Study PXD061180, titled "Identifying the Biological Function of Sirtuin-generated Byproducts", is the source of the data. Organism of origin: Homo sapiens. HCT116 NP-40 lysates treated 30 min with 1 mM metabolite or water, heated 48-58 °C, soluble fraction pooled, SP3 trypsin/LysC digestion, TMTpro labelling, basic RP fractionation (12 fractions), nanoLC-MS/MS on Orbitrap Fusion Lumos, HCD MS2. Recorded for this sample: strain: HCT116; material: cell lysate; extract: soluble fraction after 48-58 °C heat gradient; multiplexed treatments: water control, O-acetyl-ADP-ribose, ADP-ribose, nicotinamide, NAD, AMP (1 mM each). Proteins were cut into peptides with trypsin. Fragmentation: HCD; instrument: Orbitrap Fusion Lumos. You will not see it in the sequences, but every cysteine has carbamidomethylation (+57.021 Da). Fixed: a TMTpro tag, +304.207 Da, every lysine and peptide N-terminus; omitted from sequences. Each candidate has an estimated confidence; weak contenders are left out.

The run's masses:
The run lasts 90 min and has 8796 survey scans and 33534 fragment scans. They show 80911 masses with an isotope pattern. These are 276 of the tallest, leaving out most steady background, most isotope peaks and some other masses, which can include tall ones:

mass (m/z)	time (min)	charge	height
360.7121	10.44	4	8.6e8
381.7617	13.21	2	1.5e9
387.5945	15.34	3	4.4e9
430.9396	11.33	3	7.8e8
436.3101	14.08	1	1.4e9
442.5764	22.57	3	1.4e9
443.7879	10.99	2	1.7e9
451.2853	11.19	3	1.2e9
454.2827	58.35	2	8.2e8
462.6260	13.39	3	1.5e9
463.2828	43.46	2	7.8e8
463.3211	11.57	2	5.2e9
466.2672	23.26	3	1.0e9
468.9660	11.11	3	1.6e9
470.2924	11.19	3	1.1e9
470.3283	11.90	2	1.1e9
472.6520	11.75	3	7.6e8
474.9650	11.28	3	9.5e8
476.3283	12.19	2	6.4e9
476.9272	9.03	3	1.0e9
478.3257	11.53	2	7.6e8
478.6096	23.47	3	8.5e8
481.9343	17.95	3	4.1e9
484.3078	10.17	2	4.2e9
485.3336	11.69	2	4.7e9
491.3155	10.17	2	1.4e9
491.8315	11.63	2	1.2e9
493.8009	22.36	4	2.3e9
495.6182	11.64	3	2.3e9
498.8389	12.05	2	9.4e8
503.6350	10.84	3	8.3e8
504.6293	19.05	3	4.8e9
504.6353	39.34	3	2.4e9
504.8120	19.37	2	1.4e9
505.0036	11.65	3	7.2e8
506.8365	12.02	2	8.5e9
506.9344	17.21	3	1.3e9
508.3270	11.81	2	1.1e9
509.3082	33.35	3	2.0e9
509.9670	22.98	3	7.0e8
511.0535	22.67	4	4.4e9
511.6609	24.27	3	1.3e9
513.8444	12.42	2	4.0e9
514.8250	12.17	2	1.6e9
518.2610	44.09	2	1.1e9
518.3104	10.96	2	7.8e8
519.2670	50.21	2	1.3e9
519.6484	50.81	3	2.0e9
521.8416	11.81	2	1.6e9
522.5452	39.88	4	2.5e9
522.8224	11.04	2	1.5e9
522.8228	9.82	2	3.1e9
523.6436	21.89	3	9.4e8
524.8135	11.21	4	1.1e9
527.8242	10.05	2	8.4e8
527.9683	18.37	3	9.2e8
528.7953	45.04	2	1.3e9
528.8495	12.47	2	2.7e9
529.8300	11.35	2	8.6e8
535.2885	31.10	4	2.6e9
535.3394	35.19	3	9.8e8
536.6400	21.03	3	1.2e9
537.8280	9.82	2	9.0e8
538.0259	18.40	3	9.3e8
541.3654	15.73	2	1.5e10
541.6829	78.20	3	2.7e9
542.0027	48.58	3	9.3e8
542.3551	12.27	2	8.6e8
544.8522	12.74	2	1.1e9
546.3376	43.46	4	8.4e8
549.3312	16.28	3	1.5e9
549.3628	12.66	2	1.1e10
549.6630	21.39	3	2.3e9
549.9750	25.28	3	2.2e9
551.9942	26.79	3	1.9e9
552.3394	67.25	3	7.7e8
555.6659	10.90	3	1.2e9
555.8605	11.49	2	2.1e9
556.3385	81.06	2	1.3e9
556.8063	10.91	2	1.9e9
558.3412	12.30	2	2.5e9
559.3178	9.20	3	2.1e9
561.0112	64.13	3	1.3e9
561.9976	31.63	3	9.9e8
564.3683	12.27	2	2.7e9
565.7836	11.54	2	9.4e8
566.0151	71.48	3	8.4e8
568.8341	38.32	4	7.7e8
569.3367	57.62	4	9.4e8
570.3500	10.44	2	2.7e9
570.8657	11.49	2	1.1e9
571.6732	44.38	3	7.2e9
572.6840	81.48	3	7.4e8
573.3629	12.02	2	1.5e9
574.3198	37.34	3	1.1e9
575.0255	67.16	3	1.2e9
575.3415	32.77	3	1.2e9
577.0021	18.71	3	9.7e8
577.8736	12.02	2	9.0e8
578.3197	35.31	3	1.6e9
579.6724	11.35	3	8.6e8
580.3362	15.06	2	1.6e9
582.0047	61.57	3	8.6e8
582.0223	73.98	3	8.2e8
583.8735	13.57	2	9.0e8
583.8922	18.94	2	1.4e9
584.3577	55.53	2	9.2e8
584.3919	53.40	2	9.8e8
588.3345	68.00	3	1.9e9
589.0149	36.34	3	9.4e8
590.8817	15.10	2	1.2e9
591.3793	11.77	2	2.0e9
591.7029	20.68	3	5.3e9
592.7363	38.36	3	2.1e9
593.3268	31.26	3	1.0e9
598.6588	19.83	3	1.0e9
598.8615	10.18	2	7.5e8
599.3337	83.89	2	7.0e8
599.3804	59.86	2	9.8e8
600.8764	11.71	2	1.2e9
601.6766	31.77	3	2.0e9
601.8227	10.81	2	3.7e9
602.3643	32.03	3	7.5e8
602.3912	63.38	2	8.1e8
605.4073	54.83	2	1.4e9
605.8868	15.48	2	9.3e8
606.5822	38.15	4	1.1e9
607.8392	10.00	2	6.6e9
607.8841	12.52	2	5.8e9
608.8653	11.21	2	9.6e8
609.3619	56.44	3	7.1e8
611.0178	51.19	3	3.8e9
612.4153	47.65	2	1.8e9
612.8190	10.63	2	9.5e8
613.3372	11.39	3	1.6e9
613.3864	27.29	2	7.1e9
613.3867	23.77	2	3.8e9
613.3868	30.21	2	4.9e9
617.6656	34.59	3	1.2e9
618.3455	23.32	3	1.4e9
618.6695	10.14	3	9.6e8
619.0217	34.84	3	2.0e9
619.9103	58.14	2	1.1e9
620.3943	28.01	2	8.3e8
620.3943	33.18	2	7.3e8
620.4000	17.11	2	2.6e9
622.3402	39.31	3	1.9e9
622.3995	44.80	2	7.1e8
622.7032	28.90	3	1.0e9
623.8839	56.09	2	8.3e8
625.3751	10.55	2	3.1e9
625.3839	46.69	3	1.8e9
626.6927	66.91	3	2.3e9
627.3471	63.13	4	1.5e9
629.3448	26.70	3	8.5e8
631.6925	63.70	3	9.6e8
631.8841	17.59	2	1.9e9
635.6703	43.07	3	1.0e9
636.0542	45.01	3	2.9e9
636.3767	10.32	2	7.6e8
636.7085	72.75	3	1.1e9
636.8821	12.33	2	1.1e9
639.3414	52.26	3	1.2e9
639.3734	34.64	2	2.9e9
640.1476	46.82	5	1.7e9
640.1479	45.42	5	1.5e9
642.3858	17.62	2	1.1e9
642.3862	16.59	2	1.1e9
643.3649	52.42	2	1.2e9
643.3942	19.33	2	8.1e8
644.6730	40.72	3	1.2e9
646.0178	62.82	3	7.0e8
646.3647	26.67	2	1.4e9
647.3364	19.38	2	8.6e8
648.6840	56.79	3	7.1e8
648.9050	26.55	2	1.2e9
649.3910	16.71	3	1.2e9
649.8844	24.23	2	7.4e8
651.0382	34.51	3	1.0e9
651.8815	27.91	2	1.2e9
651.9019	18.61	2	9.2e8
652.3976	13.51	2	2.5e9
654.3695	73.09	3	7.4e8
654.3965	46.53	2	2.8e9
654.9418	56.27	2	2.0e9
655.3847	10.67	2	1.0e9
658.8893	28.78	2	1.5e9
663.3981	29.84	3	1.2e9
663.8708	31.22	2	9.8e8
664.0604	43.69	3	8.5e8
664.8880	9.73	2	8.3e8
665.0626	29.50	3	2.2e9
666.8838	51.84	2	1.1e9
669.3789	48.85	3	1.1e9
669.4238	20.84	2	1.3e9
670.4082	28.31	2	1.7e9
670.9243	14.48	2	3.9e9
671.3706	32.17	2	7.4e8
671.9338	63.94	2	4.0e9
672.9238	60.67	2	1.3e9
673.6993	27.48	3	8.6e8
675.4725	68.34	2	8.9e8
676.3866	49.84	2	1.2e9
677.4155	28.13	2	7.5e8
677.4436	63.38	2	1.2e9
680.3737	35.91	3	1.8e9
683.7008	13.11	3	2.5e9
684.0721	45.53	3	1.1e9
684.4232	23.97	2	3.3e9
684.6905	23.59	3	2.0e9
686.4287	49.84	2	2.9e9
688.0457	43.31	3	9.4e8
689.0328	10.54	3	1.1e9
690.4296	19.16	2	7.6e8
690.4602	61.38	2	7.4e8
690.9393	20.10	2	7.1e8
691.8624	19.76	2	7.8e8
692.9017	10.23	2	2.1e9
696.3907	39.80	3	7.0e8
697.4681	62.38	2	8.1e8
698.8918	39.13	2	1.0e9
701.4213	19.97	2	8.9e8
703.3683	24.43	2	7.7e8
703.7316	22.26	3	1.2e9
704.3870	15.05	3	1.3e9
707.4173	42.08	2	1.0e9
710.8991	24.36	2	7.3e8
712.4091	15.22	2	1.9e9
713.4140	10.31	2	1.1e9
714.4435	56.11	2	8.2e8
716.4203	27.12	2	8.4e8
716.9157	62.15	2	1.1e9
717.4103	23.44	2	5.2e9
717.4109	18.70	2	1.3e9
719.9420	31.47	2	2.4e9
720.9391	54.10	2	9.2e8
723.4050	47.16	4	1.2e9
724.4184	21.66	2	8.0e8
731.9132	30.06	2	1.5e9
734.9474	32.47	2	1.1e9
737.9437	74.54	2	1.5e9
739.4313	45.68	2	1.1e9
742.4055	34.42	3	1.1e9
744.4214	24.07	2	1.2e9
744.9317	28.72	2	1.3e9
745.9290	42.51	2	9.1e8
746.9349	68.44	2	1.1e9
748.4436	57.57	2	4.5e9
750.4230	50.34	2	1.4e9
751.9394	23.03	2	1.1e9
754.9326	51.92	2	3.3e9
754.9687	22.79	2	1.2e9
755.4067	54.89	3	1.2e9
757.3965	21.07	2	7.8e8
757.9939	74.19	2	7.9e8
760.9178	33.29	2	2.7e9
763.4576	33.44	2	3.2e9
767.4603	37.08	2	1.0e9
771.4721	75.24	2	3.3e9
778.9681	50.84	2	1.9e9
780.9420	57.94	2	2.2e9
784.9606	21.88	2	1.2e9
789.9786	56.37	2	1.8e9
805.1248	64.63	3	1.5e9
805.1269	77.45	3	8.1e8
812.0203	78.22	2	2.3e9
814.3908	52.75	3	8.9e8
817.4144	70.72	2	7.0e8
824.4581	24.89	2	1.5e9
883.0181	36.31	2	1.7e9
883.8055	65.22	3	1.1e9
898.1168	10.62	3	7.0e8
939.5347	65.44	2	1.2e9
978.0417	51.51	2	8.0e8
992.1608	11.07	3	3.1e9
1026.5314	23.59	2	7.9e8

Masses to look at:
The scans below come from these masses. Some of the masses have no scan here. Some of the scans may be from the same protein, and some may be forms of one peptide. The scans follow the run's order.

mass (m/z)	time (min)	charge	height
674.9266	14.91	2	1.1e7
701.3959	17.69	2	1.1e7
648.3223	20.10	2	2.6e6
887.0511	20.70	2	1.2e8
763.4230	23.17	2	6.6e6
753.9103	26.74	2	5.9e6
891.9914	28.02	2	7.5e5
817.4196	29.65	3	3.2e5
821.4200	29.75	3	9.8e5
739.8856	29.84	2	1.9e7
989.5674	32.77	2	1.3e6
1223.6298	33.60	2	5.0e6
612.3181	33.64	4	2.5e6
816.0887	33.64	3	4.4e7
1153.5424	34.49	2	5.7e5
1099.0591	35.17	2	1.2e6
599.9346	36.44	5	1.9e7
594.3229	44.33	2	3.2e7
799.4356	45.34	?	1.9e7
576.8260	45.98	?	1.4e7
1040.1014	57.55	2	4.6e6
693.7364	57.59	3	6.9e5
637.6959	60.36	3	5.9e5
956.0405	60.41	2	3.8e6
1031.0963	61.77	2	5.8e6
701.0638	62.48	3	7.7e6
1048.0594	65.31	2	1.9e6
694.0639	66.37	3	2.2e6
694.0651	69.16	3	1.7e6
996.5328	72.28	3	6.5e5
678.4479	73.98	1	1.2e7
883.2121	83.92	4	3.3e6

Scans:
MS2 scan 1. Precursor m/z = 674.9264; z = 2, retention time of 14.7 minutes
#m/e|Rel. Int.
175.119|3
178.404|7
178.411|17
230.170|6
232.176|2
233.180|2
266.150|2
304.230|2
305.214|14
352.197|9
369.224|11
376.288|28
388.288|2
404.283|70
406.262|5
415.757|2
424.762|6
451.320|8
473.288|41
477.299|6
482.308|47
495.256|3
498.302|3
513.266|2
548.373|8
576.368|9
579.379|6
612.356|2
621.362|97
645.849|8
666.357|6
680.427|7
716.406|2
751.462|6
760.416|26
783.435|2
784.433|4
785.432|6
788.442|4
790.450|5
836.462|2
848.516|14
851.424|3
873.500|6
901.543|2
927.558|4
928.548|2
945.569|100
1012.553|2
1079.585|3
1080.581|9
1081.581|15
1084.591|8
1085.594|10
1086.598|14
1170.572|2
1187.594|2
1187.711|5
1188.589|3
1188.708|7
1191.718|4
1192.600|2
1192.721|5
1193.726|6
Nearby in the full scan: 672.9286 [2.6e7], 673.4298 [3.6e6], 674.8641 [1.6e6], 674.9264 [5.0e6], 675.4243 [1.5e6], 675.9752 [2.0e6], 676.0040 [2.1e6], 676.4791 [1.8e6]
Peak annotations:
y1: 451.320
y2: 579.379
y3: 680.427
y4: 751.462
y5: 848.516
y5²⁺: 424.762
y6: 945.569
y6²⁺: 473.288
b1: 404.283
y5-H2O²⁺: 415.757
y6-H2O: 927.558
y6-NH3: 928.548
a1: 376.288
internal PPA: 266.150
internal PPATQ: 495.256
intact tag: 305.214
Possible peptides: {"VPPATQK": "99%"}
Protein: Hsc70-interacting protein (ST13, P50502) (or a close relative)

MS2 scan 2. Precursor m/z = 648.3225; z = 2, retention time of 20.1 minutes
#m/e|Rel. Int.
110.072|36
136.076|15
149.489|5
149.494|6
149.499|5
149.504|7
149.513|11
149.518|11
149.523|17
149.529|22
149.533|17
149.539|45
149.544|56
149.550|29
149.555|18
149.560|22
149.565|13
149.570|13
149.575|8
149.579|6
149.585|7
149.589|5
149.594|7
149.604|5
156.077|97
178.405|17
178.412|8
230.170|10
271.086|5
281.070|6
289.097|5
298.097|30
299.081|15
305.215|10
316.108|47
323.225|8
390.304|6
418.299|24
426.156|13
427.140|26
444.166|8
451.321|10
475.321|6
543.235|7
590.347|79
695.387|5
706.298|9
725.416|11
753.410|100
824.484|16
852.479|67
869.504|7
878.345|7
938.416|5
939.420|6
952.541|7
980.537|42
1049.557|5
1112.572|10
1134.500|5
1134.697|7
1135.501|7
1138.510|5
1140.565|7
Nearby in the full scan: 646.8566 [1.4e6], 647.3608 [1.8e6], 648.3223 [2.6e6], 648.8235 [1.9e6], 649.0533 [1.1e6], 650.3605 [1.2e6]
Peak annotations:
y1: 156.077
y2: 316.108
y3: 444.166
y4: 543.235
y5: 706.298
y7: 878.345
b1: 418.299
b2: 475.321
b3: 590.347
b4: 753.410
b5: 852.479
b6: 980.537
b7: 1140.565
y2-H2O: 298.097
y3-H2O: 426.156
y3-NH3: 427.140
a1: 390.304
a4: 725.416
a5: 824.484
a6: 952.541
a7: 1112.572
internal QC: 289.097
imm H: 110.072
imm Y: 136.076
intact tag: 305.215
Possible peptides: {"IGDYVQCH": "99%"}
Protein: Histidine--tRNA ligase, mitochondrial (HARS2, P49590)

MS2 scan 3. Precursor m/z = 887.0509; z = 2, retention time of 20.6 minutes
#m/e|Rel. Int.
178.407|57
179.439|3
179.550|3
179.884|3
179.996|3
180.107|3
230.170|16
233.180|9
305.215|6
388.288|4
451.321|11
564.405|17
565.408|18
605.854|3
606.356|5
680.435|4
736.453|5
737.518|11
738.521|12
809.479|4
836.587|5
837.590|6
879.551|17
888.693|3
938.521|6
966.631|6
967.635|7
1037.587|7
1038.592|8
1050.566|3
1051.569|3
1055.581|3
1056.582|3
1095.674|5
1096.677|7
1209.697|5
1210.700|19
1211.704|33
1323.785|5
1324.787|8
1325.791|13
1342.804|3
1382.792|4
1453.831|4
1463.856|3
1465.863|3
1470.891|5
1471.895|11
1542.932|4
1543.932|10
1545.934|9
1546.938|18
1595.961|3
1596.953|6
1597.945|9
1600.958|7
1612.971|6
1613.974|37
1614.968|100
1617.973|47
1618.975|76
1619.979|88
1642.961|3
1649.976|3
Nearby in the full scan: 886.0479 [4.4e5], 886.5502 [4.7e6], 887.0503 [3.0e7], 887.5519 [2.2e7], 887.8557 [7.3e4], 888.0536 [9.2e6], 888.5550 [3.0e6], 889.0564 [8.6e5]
Peak annotations: no assignments
Possible peptides: not identified

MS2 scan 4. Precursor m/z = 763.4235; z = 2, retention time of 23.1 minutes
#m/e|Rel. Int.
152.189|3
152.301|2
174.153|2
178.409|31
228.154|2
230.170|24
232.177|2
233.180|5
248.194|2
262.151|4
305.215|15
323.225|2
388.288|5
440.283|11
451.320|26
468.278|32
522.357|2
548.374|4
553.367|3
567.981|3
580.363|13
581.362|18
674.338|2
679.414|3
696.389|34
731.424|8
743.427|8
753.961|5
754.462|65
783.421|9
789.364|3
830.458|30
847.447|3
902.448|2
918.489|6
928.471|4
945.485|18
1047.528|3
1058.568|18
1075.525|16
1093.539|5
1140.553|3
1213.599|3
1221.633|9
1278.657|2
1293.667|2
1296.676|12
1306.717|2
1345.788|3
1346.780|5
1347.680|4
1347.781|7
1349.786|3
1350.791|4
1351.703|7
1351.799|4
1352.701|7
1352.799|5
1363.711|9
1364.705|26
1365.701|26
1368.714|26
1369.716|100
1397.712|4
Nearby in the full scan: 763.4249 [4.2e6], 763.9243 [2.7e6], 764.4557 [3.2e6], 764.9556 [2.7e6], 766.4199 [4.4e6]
Peak annotations:
y1: 451.320
y2: 580.363
y3: 743.427
y4: 830.458
y5: 945.485
y6: 1058.568
b1: 468.278
b2: 581.362
b3: 696.389
b4: 783.421
b6: 1075.525
b5-H2O: 928.471
a1: 440.283
a2: 553.367
a6: 1047.528
intact tag: 305.215
Possible peptides: {"YIDSYEK": "99%"}
Protein: Phosphoglucomutase-1 (PGM1, P36871)

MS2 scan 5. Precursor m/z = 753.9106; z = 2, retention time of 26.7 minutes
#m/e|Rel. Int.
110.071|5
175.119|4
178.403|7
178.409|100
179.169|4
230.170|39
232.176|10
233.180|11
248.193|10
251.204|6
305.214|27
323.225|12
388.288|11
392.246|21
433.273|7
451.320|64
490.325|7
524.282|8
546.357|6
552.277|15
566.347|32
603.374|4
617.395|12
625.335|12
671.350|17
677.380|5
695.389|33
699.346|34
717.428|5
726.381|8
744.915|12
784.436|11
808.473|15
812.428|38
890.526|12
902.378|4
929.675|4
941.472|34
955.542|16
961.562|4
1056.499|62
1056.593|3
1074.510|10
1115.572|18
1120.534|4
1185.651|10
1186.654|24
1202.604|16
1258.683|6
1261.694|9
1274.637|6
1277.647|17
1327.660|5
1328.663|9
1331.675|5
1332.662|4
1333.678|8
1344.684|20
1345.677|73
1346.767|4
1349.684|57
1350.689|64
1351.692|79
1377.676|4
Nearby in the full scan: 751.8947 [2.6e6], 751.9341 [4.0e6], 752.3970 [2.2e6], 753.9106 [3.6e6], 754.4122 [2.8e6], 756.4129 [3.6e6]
Peak annotations: no assignments
Possible peptides: not identified

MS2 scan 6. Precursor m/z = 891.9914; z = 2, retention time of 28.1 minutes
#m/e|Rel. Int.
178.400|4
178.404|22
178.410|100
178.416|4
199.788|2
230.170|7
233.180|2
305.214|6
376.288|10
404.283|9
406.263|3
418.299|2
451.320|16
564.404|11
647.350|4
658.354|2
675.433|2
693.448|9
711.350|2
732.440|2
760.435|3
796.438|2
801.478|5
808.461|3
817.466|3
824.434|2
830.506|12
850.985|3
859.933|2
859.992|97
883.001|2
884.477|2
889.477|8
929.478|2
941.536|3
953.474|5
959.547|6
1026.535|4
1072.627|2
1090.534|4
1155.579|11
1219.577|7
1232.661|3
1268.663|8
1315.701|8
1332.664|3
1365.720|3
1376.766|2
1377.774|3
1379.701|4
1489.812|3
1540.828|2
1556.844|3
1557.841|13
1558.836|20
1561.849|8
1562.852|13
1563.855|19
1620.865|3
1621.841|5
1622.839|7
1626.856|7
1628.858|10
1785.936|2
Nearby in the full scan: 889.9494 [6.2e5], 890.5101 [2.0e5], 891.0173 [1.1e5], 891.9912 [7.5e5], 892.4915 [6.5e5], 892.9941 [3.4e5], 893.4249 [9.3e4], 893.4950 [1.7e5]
Peak annotations:
y1: 451.320
y2: 564.404
y3: 693.448
y4: 830.506
y5: 959.547
y6: 1072.627
y7: 1232.661
y8: 1379.701
b1: 404.283
b3: 711.350
b4: 824.434
b5: 953.474
b6: 1090.534
b7: 1219.577
b8: 1332.664
y3-H2O: 675.433
y5-H2O: 941.536
y8-CH4SO: 1315.701
b3-CH4SO: 647.350
b4-CH4SO: 760.435
b5-CH4SO: 889.477
b6-CH4SO: 1026.535
b7-CH4SO: 1155.579
b8-CH4SO: 1268.663
a1: 376.288
a4: 796.438
precursor-CH4SO²⁺: 859.992
intact tag: 305.214
Possible peptides: {"VM(+15.99)CIEHEIK": "99%"}
Protein: Signal transducer and activator of transcription 1-alpha/beta (STAT1, P42224)

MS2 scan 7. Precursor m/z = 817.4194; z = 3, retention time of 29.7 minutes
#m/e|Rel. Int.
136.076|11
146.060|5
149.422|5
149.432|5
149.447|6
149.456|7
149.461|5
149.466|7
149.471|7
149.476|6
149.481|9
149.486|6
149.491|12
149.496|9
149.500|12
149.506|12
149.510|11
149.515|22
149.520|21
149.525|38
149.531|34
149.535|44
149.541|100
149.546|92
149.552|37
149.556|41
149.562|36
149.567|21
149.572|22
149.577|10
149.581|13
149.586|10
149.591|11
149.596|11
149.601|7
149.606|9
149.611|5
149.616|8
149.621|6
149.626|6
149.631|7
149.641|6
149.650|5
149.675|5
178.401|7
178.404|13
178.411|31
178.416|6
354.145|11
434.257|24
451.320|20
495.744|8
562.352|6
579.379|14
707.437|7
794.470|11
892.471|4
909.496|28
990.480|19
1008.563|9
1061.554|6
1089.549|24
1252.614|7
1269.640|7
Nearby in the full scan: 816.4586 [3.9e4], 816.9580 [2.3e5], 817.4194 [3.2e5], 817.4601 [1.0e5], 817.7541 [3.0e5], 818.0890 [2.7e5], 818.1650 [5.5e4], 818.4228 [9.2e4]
Peak annotations:
y1: 451.320
y2: 579.379
y3: 707.437
y4: 794.470
y5: 909.496
y6: 1008.563
b1: 434.257
b9: 990.480
b10: 1089.549
b11: 1252.614
y2-NH3: 562.352
y5-NH3: 892.471
a10: 1061.554
imm Y: 136.076
Possible peptides: {"EPGSGSGGGVYW(+3.99)VDSQQK": "90%"}
Protein: Exosome complex component RRP40 (EXOSC3, Q9NQT5)

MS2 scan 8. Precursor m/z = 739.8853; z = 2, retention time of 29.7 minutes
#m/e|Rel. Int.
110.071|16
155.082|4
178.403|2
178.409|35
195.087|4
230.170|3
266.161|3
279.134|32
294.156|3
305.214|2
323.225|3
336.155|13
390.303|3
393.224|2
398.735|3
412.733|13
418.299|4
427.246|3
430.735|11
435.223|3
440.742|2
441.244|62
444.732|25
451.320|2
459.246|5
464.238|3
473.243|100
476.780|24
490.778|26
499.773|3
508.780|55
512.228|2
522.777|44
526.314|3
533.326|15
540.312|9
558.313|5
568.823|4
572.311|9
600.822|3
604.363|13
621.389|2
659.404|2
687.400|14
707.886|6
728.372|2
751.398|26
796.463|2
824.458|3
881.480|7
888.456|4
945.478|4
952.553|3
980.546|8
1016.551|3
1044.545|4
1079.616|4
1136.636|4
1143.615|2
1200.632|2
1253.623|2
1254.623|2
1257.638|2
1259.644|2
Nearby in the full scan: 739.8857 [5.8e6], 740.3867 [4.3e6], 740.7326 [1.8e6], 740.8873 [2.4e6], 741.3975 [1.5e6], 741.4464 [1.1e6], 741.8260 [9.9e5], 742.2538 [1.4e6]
Peak annotations:
y2: 279.134
y3: 336.155
y4: 435.223
y7: 728.372
b1: 418.299
b2: 533.326
b3: 604.363
b4: 751.398
b5: 888.456
b5²⁺: 444.732
b6: 945.478
b6²⁺: 473.243
b7: 1044.545
b7²⁺: 522.777
b8: 1143.615
b8²⁺: 572.311
b9: 1200.632
b9²⁺: 600.822
b4-CH4SO: 687.400
b5-CH4SO: 824.458
b6-CH4SO: 881.480
b6-H2O²⁺: 464.238
b7-CH4SO: 980.546
b8-CH4SO: 1079.616
b9-CH4SO: 1136.636
a1: 390.303
a7: 1016.551
precursor-CH4SO²⁺: 707.886
internal GP: 155.082
internal HG: 195.087
internal HGV: 294.156
internal HGVV: 393.224
imm H: 110.071
intact tag: 305.214
Possible peptides: {"IDAM(+15.99)HGVVGPY": "99%"}
Protein: Phosphoglucomutase-1 (PGM1, P36871)

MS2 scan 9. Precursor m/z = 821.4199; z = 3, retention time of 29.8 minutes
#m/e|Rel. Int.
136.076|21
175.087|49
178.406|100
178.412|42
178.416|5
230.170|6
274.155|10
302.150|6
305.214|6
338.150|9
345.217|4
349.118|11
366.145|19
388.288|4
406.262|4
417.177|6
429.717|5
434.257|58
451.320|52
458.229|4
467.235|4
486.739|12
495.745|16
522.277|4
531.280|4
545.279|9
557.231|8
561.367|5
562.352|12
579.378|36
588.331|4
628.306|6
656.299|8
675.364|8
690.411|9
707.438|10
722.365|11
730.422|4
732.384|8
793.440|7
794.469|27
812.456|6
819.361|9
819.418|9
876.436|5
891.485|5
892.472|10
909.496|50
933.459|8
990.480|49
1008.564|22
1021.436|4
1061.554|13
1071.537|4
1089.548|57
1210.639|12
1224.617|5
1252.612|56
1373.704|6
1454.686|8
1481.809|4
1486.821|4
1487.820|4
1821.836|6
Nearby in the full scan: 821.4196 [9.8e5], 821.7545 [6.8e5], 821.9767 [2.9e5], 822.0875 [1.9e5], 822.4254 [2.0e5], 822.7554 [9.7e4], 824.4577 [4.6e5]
Relative to scan 7, the neutral mass is about 12.00 Da heavier. Shared peaks include scan 7's b10, b11, y1, y2, y3, y4, y5 and y6.
Peak annotations:
y1: 451.320
y2: 579.378
y3: 707.438
y4: 794.469
y5: 909.496
y6: 1008.564
y7: 1210.639
y8: 1373.704
b1: 434.257
b3: 588.331
b4: 675.364
b5: 732.384
b6: 819.418
b7: 876.436
b8: 933.459
b9: 990.480
b10: 1089.548
b11: 1252.612
b12: 1454.686
y2-H2O: 561.367
y2-NH3: 562.352
y3-NH3: 690.411
y5-H2O: 891.485
y5-NH3: 892.472
b10-H2O: 1071.537
a1: 406.262
a10: 1061.554
a11: 1224.617
internal W(+15.99)V-CO: 274.155
internal W(+15.99)V: 302.150
internal YW(+15.99)-CO: 338.150
internal YW(+15.99): 366.145
internal W(+15.99)VD: 417.177
imm Y: 136.076
intact tag: 305.214
Possible peptides: {"EPGSGSGGGVYW(+15.99)VDSQQK": "90%"}
Protein: Exosome complex component RRP40 (EXOSC3, Q9NQT5)

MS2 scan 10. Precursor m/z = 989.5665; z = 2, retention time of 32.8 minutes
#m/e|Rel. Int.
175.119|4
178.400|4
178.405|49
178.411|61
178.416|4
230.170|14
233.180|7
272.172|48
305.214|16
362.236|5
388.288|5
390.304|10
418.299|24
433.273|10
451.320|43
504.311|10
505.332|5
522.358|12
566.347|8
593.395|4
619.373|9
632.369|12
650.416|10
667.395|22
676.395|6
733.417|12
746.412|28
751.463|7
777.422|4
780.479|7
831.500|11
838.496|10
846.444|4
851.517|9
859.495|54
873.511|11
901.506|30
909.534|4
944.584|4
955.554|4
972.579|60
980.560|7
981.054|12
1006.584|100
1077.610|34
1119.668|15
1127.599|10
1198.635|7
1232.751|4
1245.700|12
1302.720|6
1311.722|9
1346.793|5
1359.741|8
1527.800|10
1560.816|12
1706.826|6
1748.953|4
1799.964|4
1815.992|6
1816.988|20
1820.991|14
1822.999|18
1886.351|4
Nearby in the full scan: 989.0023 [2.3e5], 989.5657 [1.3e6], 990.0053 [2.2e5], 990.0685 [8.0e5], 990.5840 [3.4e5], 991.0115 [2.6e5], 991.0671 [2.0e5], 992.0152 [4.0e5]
Peak annotations:
y1: 451.320
y2: 566.347
y3: 667.395
y4: 780.479
y5: 851.517
y6: 980.560
y7: 1077.610
y9: 1245.700
y10: 1302.720
y11: 1359.741
y13: 1560.816
b1: 418.299
b2: 505.332
b3: 619.373
b4: 676.395
b5: 733.417
b7: 901.506
b9: 1127.599
b10: 1198.635
b11: 1311.722
b13: 1527.800
a1: 390.304
a7: 873.511
precursor-NH3²⁺: 981.054
intact tag: 305.214
Possible peptides: {"ISNGGPAPEAITDK": "90%"}
Protein: Phosphoglucomutase-1 (PGM1, P36871)

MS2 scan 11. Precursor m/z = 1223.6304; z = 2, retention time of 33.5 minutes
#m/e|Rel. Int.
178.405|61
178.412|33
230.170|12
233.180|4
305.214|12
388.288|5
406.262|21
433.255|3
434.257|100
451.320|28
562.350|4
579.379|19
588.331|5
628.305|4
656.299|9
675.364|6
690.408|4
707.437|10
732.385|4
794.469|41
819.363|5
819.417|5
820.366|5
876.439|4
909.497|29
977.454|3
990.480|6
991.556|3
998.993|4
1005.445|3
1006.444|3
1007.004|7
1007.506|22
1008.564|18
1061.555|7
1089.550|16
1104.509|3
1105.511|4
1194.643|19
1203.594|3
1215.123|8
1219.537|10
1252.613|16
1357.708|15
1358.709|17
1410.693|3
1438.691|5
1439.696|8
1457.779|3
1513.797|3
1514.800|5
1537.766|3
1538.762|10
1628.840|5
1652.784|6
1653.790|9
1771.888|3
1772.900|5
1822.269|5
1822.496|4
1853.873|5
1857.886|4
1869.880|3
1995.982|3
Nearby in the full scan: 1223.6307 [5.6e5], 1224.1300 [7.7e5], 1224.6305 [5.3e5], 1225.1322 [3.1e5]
Compared with scan 7, the neutral mass is about 3.99 Da lighter. The peaks in common include that scan's b10, b11, y1, y2, y3, y4, y5 and y6.
Peak annotations:
y1: 451.320
y2: 579.379
y3: 707.437
y4: 794.469
y5: 909.497
y6: 1008.564
y7: 1194.643
y8: 1357.708
y10: 1513.797
y14: 1771.888
y17²⁺: 1007.004
b1: 434.257
b3: 588.331
b4: 675.364
b5: 732.385
b6: 819.417
b7: 876.439
b9: 990.480
b10: 1089.550
b11: 1252.613
b12: 1438.691
b13: 1537.766
b14: 1652.784
y2-NH3: 562.350
y3-NH3: 690.408
y17-NH3: 1995.982
a1: 406.262
a10: 1061.555
a12: 1410.693
precursor-NH3²⁺: 1215.123
intact tag: 305.214
y8+i: 1358.709
b12+i: 1439.696
y10+i: 1514.800
b14+i: 1653.790
y14+i: 1772.900
Possible peptides: {"EPGSGSGGGVYWVDSQQK": "99%"}
Protein: Exosome complex component RRP40 (EXOSC3, Q9NQT5)

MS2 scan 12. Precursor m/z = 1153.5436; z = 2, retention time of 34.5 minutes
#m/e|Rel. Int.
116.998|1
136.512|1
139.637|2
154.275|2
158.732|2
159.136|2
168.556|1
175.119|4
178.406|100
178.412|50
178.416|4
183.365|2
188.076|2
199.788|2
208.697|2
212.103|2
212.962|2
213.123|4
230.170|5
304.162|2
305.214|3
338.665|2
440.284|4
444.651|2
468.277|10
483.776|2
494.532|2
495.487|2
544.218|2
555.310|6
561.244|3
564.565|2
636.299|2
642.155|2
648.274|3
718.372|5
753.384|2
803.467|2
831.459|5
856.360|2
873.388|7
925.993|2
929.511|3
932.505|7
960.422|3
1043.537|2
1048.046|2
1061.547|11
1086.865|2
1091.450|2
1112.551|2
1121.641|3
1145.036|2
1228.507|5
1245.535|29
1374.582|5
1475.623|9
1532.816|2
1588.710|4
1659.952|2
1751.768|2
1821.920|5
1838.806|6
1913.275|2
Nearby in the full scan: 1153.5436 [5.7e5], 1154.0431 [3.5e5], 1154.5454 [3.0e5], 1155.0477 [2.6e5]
Peak annotations:
y1: 175.119
y2: 304.162
y4: 561.244
y5: 648.274
y7: 873.388
y8: 960.422
y9: 1091.450
y11: 1245.535
y12: 1374.582
y13: 1475.623
y14: 1588.710
y15: 1751.768
y16: 1838.806
b1: 468.277
b2: 555.310
b3: 718.372
b4: 831.459
b5: 932.505
b6: 1061.547
y4-NH3: 544.218
y7-NH3: 856.360
y11-NH3: 1228.507
b6-H2O: 1043.537
a1: 440.284
a4: 803.467
precursor-NH3²⁺: 1145.036
intact tag: 305.214
Possible peptides: {"YSYLTEPGMSPQSPCER": "99%"}
Protein: Isoform 2 of Ankyrin-3 (ANK3, Q12955-4) (or a close relative)

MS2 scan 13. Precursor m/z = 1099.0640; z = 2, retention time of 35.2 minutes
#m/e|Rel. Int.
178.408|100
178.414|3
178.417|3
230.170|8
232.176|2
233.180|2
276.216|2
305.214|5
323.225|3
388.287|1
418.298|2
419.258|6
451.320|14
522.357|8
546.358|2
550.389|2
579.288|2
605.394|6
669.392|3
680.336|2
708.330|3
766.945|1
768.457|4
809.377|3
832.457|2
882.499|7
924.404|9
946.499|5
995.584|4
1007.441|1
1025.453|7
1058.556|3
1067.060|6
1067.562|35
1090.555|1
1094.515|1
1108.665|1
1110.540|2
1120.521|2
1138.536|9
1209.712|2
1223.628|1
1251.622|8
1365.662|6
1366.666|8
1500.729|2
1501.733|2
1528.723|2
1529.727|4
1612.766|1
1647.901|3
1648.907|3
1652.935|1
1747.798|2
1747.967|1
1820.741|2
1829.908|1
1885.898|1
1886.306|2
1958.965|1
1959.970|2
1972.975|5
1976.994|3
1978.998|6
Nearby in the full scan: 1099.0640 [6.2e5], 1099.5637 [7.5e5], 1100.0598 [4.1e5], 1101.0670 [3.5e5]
Peak annotations:
y1: 451.320
y2: 522.357
y3: 669.392
y4: 832.457
y5: 946.499
b1: 419.258
b2: 579.288
b3: 708.330
b4: 809.377
b5: 924.404
b6: 1025.453
b7: 1138.536
b8: 1251.622
b9: 1365.662
b10: 1528.723
y3-CH4SO: 605.394
y4-CH4SO: 768.457
y5-CH4SO: 882.499
y6-CH4SO: 995.584
y7-CH4SO: 1108.665
y8-CH4SO: 1209.712
b6-H2O: 1007.441
b7-H2O: 1120.521
a3: 680.336
a7: 1110.540
a8: 1223.628
a10: 1500.729
precursor-CH4SO²⁺: 1067.060
precursor-NH3²⁺: 1090.555
intact tag: 305.214
b9+i: 1366.666
a10+i: 1501.733
Possible peptides: {"NCETDTLINYM(+15.99)AK": "99%"}
Protein: Protein transport protein Sec24C (SEC24C, P53992)

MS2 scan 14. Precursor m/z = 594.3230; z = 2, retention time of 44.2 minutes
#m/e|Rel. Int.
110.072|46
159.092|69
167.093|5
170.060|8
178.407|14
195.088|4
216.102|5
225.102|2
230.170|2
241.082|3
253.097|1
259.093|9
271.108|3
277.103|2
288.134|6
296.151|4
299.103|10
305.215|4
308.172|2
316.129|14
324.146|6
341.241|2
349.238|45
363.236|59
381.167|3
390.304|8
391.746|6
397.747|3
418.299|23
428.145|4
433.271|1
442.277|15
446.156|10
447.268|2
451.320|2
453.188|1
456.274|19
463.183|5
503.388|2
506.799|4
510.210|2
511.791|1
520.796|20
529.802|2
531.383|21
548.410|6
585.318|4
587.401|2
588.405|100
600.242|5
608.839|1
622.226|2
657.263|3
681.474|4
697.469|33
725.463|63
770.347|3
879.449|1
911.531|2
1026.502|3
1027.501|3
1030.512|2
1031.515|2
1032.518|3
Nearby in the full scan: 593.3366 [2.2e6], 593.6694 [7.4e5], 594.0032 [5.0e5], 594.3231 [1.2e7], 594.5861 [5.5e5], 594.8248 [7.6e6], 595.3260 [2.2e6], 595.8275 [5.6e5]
Peak annotations:
y2: 277.103
y3: 463.183
y4: 600.242
y5: 657.263
y6: 770.347
b1: 418.299
b2: 531.383
b3: 588.405
b4: 725.463
b4²⁺: 363.236
b5²⁺: 456.274
b6²⁺: 520.796
y2-H2O: 259.093
b5-H2O²⁺: 447.268
b6-H2O²⁺: 511.791
a1: 390.304
a2: 503.388
a4: 697.469
precursor-H2O²⁺: 585.318
internal GH-CO: 167.093
internal GH: 195.088
internal WE-CO: 288.134
internal HW-CO: 296.151
internal LGH: 308.172
internal WE: 316.129
internal HW: 324.146
internal GHW: 381.167
internal HWE: 453.188
internal GHWE: 510.210
imm H: 110.072
imm W: 159.092
intact tag: 305.215
Possible peptides: {"LLGHWEE": "99%"}
Protein: Hsc70-interacting protein (ST13, P50502) (or a close relative)

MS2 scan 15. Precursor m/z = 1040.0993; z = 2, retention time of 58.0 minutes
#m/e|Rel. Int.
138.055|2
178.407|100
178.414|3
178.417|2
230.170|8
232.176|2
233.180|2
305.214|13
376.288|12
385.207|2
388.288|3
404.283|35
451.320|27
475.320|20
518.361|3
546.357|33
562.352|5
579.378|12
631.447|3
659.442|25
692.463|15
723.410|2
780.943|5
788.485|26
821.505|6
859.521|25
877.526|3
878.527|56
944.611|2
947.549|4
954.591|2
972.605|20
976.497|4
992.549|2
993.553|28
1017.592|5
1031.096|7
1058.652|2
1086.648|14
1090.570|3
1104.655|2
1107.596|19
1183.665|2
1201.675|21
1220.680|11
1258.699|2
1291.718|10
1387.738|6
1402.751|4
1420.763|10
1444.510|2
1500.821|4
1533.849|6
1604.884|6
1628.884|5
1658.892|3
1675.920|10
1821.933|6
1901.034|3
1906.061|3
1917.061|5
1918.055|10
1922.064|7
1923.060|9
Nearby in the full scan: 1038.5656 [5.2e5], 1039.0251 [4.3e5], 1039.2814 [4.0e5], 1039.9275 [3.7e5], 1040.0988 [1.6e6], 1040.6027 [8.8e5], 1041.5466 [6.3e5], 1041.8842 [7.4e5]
Peak annotations:
y1: 451.320
y2: 579.378
y3: 692.463
y4: 821.505
y5: 878.527
y6: 993.553
y7: 1107.596
y8: 1220.680
y9: 1291.718
y10: 1420.763
y11: 1533.849
y12: 1604.884
y13: 1675.920
b1: 404.283
b2: 475.320
b3: 546.357
b4: 659.442
b5: 788.485
b6: 859.521
b7: 972.605
b8: 1086.648
b9: 1201.675
b10: 1258.699
b11: 1387.738
b12: 1500.821
b13: 1628.884
y2-NH3: 562.352
y7-NH3: 1090.570
y10-H2O: 1402.751
y13-NH3: 1658.892
b7-H2O: 954.591
b9-H2O: 1183.665
a1: 376.288
a3: 518.361
a4: 631.447
a7: 944.611
a8: 1058.652
precursor-H2O²⁺: 1031.096
internal AAIE: 385.207
intact tag: 305.214
Possible peptides: {"VAAIEALNDGELQK": "99%"}
Protein: Hsc70-interacting protein (ST13, P50502) (or a close relative)

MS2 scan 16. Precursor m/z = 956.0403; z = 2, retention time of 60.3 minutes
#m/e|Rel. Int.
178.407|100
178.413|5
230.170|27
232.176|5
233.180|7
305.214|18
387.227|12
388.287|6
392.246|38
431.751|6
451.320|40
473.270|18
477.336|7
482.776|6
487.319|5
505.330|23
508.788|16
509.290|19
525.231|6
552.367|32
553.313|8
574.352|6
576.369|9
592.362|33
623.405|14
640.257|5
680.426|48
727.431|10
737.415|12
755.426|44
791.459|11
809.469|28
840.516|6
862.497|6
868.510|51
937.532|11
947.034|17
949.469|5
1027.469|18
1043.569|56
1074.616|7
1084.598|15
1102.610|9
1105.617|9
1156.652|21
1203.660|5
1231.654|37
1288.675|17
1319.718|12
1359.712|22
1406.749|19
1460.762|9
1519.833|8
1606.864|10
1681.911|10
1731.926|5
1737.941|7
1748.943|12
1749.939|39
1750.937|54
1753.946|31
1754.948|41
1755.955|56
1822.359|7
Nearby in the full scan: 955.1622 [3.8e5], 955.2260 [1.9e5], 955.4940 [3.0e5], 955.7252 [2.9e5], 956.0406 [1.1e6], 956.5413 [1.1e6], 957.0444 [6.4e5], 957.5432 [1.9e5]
Peak annotations:
y1: 451.320
y2: 552.367
y3: 623.405
y4: 680.426
y5: 809.469
y7: 1043.569
y8: 1156.652
y9: 1319.718
y10: 1406.749
y11: 1519.833
b1: 392.246
b2: 505.330
b3: 592.362
b4: 755.426
b5: 868.510
b7: 1102.610
b8: 1231.654
b9: 1288.675
b10: 1359.712
b11: 1460.762
y5-H2O: 791.459
b2-H2O: 487.319
b3-H2O: 574.352
b4-H2O: 737.415
b6-H2O: 937.532
b7-H2O: 1084.598
a2: 477.336
a4: 727.431
a5: 840.516
a7: 1074.616
a8: 1203.660
precursor-H2O²⁺: 947.034
intact tag: 305.214
Possible peptides: {"SLSYLSFEGATK": "99%"}
Protein: Exosome complex component RRP40 (EXOSC3, Q9NQT5)

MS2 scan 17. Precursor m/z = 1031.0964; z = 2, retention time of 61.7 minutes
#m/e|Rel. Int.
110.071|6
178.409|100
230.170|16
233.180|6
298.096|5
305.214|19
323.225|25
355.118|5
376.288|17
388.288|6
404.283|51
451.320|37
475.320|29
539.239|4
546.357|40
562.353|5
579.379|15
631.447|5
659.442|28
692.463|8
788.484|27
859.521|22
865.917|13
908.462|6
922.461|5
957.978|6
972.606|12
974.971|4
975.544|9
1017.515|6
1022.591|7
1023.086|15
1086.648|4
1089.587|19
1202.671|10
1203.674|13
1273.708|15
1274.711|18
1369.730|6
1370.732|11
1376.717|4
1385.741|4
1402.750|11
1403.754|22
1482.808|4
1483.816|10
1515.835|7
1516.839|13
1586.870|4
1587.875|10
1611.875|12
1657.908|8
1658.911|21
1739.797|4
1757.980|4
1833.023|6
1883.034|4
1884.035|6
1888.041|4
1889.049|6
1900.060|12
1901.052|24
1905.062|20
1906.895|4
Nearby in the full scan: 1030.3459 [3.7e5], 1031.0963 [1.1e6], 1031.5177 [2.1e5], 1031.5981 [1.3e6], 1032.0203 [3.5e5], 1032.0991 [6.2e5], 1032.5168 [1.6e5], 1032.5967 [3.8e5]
Compared with scan 15, this peptide measures about 18.01 Da lighter. Recurring here: scan 15's b4, b5, b6, b7, b8, y1, y2 and y3. Shifted by that mass: that scan's b11 to 1369.730, b12 to 1482.808, y6 to 975.544, y7 to 1089.587, y8 to 1202.671.
Peak annotations:
y1: 451.320
y2: 579.379
y3: 692.463
y6: 975.544
y7: 1089.587
y8: 1202.671
y9: 1273.708
y10: 1402.750
y11: 1515.835
y12: 1586.870
y13: 1657.908
b1: 404.283
b2: 475.320
b3: 546.357
b4: 659.442
b5: 788.484
b6: 859.521
b7: 972.606
b8: 1086.648
b11: 1369.730
b12: 1482.808
y2-NH3: 562.353
a1: 376.288
a4: 631.447
precursor-NH3²⁺: 1022.591
intact tag: 305.214
precursor-NH3²⁺+i: 1023.086
y8+i: 1203.674
y9+i: 1274.711
y11+i: 1516.839
Possible peptides: {"VAAIEALND(-18.01)GELQK": "55%", "VAAIEALNDGE(-18.01)LQK": "35%"}
The site of the modification is ambiguous.
Protein: Hsc70-interacting protein (ST13, P50502) (or a close relative)

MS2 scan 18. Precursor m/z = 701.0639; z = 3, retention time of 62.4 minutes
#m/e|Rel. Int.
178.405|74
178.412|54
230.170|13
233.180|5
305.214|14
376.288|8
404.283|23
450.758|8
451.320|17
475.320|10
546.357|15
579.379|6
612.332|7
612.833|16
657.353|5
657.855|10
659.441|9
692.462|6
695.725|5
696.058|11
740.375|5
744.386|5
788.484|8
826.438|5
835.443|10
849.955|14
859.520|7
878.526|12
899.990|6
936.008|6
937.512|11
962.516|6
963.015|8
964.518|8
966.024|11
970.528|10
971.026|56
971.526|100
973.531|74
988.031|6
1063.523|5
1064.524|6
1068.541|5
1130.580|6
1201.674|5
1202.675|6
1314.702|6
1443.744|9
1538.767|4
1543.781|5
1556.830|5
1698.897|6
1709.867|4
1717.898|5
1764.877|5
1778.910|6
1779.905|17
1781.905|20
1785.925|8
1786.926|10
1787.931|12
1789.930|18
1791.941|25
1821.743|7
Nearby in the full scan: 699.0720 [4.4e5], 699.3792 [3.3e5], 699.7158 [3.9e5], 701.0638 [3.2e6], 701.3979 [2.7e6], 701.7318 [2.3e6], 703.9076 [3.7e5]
Compared with scan 15, the neutral mass is about 21.99 Da heavier. The peaks in common include that scan's b3, b4, b5, b6, y1, y2, y3 and y5.
Peak annotations:
y1: 451.320
y2: 579.379
y3: 692.462
y5: 878.526
y9²⁺: 657.353
b1: 404.283
b2: 475.320
b3: 546.357
b4: 659.441
b5: 788.484
b6: 859.520
y8-H2O²⁺: 612.833
a1: 376.288
intact tag: 305.214
Possible peptides: {"VAAIEALNDGELQK + a sodium ion in place of a proton (+21.982 Da) (site open)": "90%"}
Protein: Hsc70-interacting protein (ST13, P50502) (or a close relative)

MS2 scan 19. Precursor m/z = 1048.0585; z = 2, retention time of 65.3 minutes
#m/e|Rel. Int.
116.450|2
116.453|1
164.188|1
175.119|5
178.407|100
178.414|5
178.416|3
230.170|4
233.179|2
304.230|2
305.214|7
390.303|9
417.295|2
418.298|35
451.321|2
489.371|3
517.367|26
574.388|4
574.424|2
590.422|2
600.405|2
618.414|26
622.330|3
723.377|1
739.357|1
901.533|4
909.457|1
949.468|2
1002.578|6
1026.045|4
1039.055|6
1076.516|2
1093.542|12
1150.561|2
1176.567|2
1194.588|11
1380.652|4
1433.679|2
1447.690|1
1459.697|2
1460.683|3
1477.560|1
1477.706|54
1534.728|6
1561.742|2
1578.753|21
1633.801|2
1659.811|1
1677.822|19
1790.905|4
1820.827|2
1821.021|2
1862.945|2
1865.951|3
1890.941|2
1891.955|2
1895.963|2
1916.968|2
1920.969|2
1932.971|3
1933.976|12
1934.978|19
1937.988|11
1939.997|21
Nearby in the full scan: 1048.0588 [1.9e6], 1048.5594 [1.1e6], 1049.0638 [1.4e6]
Peak annotations:
y1: 175.119
y6: 622.330
y7: 723.377
y8: 909.457
y10: 1093.542
y11: 1194.588
y13: 1380.652
y14: 1477.706
y14²⁺: 739.357
y15: 1578.753
y16: 1677.822
b1: 418.298
b2: 517.367
b3: 618.414
b6: 901.533
b7: 1002.578
y10-NH3: 1076.516
y14-H2O: 1459.697
y14-NH3: 1460.683
y16-H2O: 1659.811
b3-H2O: 600.405
a1: 390.303
a2: 489.371
a3: 590.422
precursor-H2O²⁺: 1039.055
intact tag: 305.214
Possible peptides: {"LVTPGETPSWTGSGFVR": "99%"}
Protein: Laminin subunit beta-2 (LAMB2, P55268)

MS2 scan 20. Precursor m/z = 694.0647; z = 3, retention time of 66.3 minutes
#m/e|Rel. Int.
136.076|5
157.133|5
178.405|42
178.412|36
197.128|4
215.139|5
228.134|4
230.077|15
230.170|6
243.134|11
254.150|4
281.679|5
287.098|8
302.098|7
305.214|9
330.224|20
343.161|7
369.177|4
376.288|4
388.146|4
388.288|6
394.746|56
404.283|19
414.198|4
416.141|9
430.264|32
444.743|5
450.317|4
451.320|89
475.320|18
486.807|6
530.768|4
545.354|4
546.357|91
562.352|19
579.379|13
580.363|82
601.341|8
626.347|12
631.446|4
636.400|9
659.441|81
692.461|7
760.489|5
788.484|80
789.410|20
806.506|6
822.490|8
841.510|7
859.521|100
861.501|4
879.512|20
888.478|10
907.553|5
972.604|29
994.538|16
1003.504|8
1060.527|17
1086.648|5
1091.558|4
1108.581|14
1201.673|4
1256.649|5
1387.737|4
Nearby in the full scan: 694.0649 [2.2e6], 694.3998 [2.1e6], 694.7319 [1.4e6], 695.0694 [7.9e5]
Relative to scan 15, the neutral mass is about 0.99 Da heavier. The peaks in common include that scan's b4, b5, b6, b7, b8, b9, b11 and y1. Moved by the same mass: scan 15's y2 to 580.363, y4 to 822.490, y5 to 879.512, y6 to 994.538, y7 to 1108.581.
Peak annotations:
y1: 451.320
y2: 580.363
y4: 822.490
y5: 879.512
y6: 994.538
y7: 1108.581
b1: 404.283
b2: 475.320
b3: 546.357
b4: 659.441
b5: 788.484
b6: 859.521
b7: 972.604
b8: 1086.648
b9: 1201.673
b11: 1387.737
y2-H2O: 562.352
y5-H2O: 861.501
y7-NH3: 1091.558
b6-H2O: 841.510
a1: 376.288
a4: 631.446
a5: 760.489
internal IE-CO: 215.139
internal LN: 228.134
internal ND: 230.077
internal IE: 243.134
internal NDG: 287.098
internal DGE: 302.098
internal LND: 343.161
internal ALND: 414.198
internal NDGE: 416.141
intact tag: 305.214
Possible peptides: {"VAAIEALNDGELQ(+0.98)K": "90%"}
Protein: Hsc70-interacting protein (ST13, P50502) (or a close relative)

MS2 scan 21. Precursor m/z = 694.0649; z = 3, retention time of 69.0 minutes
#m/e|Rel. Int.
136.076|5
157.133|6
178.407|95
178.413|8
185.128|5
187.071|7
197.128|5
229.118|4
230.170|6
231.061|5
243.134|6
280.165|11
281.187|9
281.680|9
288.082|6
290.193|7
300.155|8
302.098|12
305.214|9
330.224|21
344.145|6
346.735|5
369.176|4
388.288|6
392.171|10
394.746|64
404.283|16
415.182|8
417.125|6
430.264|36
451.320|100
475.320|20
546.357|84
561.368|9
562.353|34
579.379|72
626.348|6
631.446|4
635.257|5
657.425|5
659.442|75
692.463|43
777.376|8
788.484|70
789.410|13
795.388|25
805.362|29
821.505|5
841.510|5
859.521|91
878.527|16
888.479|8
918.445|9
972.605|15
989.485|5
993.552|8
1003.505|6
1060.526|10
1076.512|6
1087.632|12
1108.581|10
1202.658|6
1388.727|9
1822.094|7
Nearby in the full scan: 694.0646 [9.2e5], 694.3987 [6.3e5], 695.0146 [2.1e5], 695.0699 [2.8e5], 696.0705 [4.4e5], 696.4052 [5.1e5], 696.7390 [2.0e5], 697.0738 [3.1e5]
Same precursor as scan 20, but 3 min later. A modification may sit on another residue here, which would move the fragments between the two sites. Shared peaks include scan 20's b2, b3, b4, b5, b6, b7, y1 and y7.
Peak annotations:
y1: 451.320
y2: 579.379
y2²⁺: 290.193
y3: 692.463
y3²⁺: 346.735
y4: 821.505
y5: 878.527
y6: 993.552
y7: 1108.581
b1: 404.283
b2: 475.320
b3: 546.357
b4: 659.442
b5: 788.484
b6: 859.521
b7: 972.605
b8: 1087.632
b9: 1202.658
b11: 1388.727
y2-H2O: 561.368
y2-NH3: 562.353
y2-NH3²⁺: 281.680
b6-H2O: 841.510
a4: 631.446
internal AI-CO: 157.133
internal AI: 185.128
internal GE: 187.071
internal LN(+0.98): 229.118
internal N(+0.98)D: 231.061
internal IE: 243.134
internal N(+0.98)DG: 288.082
internal ALN(+0.98): 300.155
internal DGE: 302.098
internal LN(+0.98)D: 344.145
internal ALN(+0.98)D: 415.182
internal N(+0.98)DGE: 417.125
intact tag: 305.214
Possible peptides: {"VAAIEALN(+0.98)DGELQK": "99%"}
Protein: Hsc70-interacting protein (ST13, P50502) (or a close relative)

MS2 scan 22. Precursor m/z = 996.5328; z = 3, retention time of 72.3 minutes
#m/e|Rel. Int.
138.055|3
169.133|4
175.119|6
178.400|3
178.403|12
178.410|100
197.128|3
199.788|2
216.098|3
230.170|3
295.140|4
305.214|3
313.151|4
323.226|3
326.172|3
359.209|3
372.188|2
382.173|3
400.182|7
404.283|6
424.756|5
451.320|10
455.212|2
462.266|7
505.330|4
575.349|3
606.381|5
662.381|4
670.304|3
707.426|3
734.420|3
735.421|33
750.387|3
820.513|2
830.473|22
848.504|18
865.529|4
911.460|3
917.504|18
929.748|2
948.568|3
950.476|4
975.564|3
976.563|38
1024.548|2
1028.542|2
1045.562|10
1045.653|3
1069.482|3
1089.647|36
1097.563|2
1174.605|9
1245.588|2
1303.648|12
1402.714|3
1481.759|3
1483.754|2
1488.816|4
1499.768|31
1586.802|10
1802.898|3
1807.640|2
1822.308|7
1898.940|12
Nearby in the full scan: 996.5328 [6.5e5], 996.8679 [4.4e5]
Peak annotations:
y1: 175.119
y4: 462.266
y5: 575.349
y6: 662.381
y8: 830.473
y9: 917.504
y10: 1045.562
y11: 1174.605
y12: 1303.648
y13: 1402.714
y14: 1499.768
y14²⁺: 750.387
y15: 1586.802
y18: 1898.940
b1: 404.283
b2: 505.330
b3: 606.381
b4: 735.421
b5: 848.504
b6: 976.563
b7: 1089.647
b11: 1488.816
y10-NH3: 1028.542
y14-H2O: 1481.759
a4: 707.426
a5: 820.513
a6: 948.568
internal PV-CO: 169.133
internal PV: 197.128
internal SQ: 216.098
internal PSQ-H2O: 295.140
internal PSQ: 313.151
internal PVE: 326.172
internal PSQS: 400.182
internal PVEE: 455.212
internal PVEEQS: 670.304
intact tag: 305.214
Possible peptides: {"VTTEIQLPSQSPVEEQSPASLSSLR": "99%"}
Protein: LIM domain only protein 7 (LMO7, Q8WWI1)

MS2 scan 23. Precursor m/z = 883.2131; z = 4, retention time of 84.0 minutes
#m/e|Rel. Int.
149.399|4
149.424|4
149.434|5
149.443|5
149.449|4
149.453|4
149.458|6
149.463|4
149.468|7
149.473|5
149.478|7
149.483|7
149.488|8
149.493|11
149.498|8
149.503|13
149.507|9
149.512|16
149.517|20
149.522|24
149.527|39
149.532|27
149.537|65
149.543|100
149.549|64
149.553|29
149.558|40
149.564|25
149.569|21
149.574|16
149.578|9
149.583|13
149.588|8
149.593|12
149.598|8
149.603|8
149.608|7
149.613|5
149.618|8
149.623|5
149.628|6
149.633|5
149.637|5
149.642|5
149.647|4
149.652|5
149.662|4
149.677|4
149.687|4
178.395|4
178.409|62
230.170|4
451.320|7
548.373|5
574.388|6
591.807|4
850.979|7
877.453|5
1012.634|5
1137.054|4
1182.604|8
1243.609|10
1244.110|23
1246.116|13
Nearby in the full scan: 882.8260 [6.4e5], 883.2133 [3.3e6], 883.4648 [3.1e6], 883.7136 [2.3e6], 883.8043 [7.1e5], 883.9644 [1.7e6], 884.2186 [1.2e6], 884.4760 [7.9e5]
Peak annotations: no assignments
Possible peptides: unassigned

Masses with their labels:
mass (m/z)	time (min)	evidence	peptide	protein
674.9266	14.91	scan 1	VPPATQK	ST13 (or a close relative)
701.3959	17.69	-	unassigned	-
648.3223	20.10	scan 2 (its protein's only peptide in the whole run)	IGDYVQCH	HARS2 (rests on one peptide)
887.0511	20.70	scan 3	unassigned	-
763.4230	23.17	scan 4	YIDSYEK	PGM1
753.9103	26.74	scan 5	unassigned	-
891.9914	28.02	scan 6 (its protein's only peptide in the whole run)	VM(+15.99)CIEHEIK	STAT1 (rests on one peptide)
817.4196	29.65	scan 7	EPGSGSGGGVYW(+3.99)VDSQQK	EXOSC3
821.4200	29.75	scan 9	EPGSGSGGGVYW(+15.99)VDSQQK	EXOSC3
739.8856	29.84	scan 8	IDAM(+15.99)HGVVGPY	PGM1
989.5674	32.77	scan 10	ISNGGPAPEAITDK	PGM1
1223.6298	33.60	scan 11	EPGSGSGGGVYWVDSQQK	EXOSC3
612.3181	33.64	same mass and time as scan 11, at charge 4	EPGSGSGGGVYWVDSQQK	EXOSC3
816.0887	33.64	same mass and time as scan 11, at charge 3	EPGSGSGGGVYWVDSQQK	EXOSC3
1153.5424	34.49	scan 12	YSYLTEPGMSPQSPCER	ANK3 (or a close relative)
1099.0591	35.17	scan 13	NCETDTLINYM(+15.99)AK	SEC24C
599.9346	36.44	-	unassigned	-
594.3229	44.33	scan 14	LLGHWEE	ST13 (or a close relative)
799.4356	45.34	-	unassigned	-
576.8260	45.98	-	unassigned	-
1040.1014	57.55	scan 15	VAAIEALNDGELQK	ST13 (or a close relative)
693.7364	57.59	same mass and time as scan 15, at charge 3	VAAIEALNDGELQK	ST13 (or a close relative)
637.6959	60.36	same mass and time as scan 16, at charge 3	SLSYLSFEGATK	EXOSC3
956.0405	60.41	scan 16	SLSYLSFEGATK	EXOSC3
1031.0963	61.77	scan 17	VAAIEALND(-18.01)GELQK (site uncertain)	ST13 (or a close relative)
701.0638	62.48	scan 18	VAAIEALNDGELQK with a sodium ion in place of a proton (+21.982 Da); the site is not settled	ST13 (or a close relative)
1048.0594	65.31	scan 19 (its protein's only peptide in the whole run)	LVTPGETPSWTGSGFVR	LAMB2 (rests on one peptide)
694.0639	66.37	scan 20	VAAIEALNDGELQ(+0.98)K	ST13 (or a close relative)
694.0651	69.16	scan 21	VAAIEALN(+0.98)DGELQK	ST13 (or a close relative)
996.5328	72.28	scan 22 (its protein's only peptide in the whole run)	VTTEIQLPSQSPVEEQSPASLSSLR	LMO7 (rests on one peptide)
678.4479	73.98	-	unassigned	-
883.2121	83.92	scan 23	unassigned	-

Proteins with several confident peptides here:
- Scans 1, 14, 15, 17, 18, 20 and 21: 3 peptides of Hsc70-interacting protein (ST13, P50502). These scans cover residues 42-48, 119-132 and 194-200 of its 369 residues. Each could also come from a close relative.
- Scans 4, 8 and 10: 3 peptides of Phosphoglucomutase-1 (PGM1, P36871). These scans cover residues 133-146, 222-232 and 517-523 of its 562 residues.
- Scans 7, 9, 11 and 16: 2 peptides of Exosome complex component RRP40 (EXOSC3, Q9NQT5). These scans cover residues 90-107 and 140-151 of its 275 residues.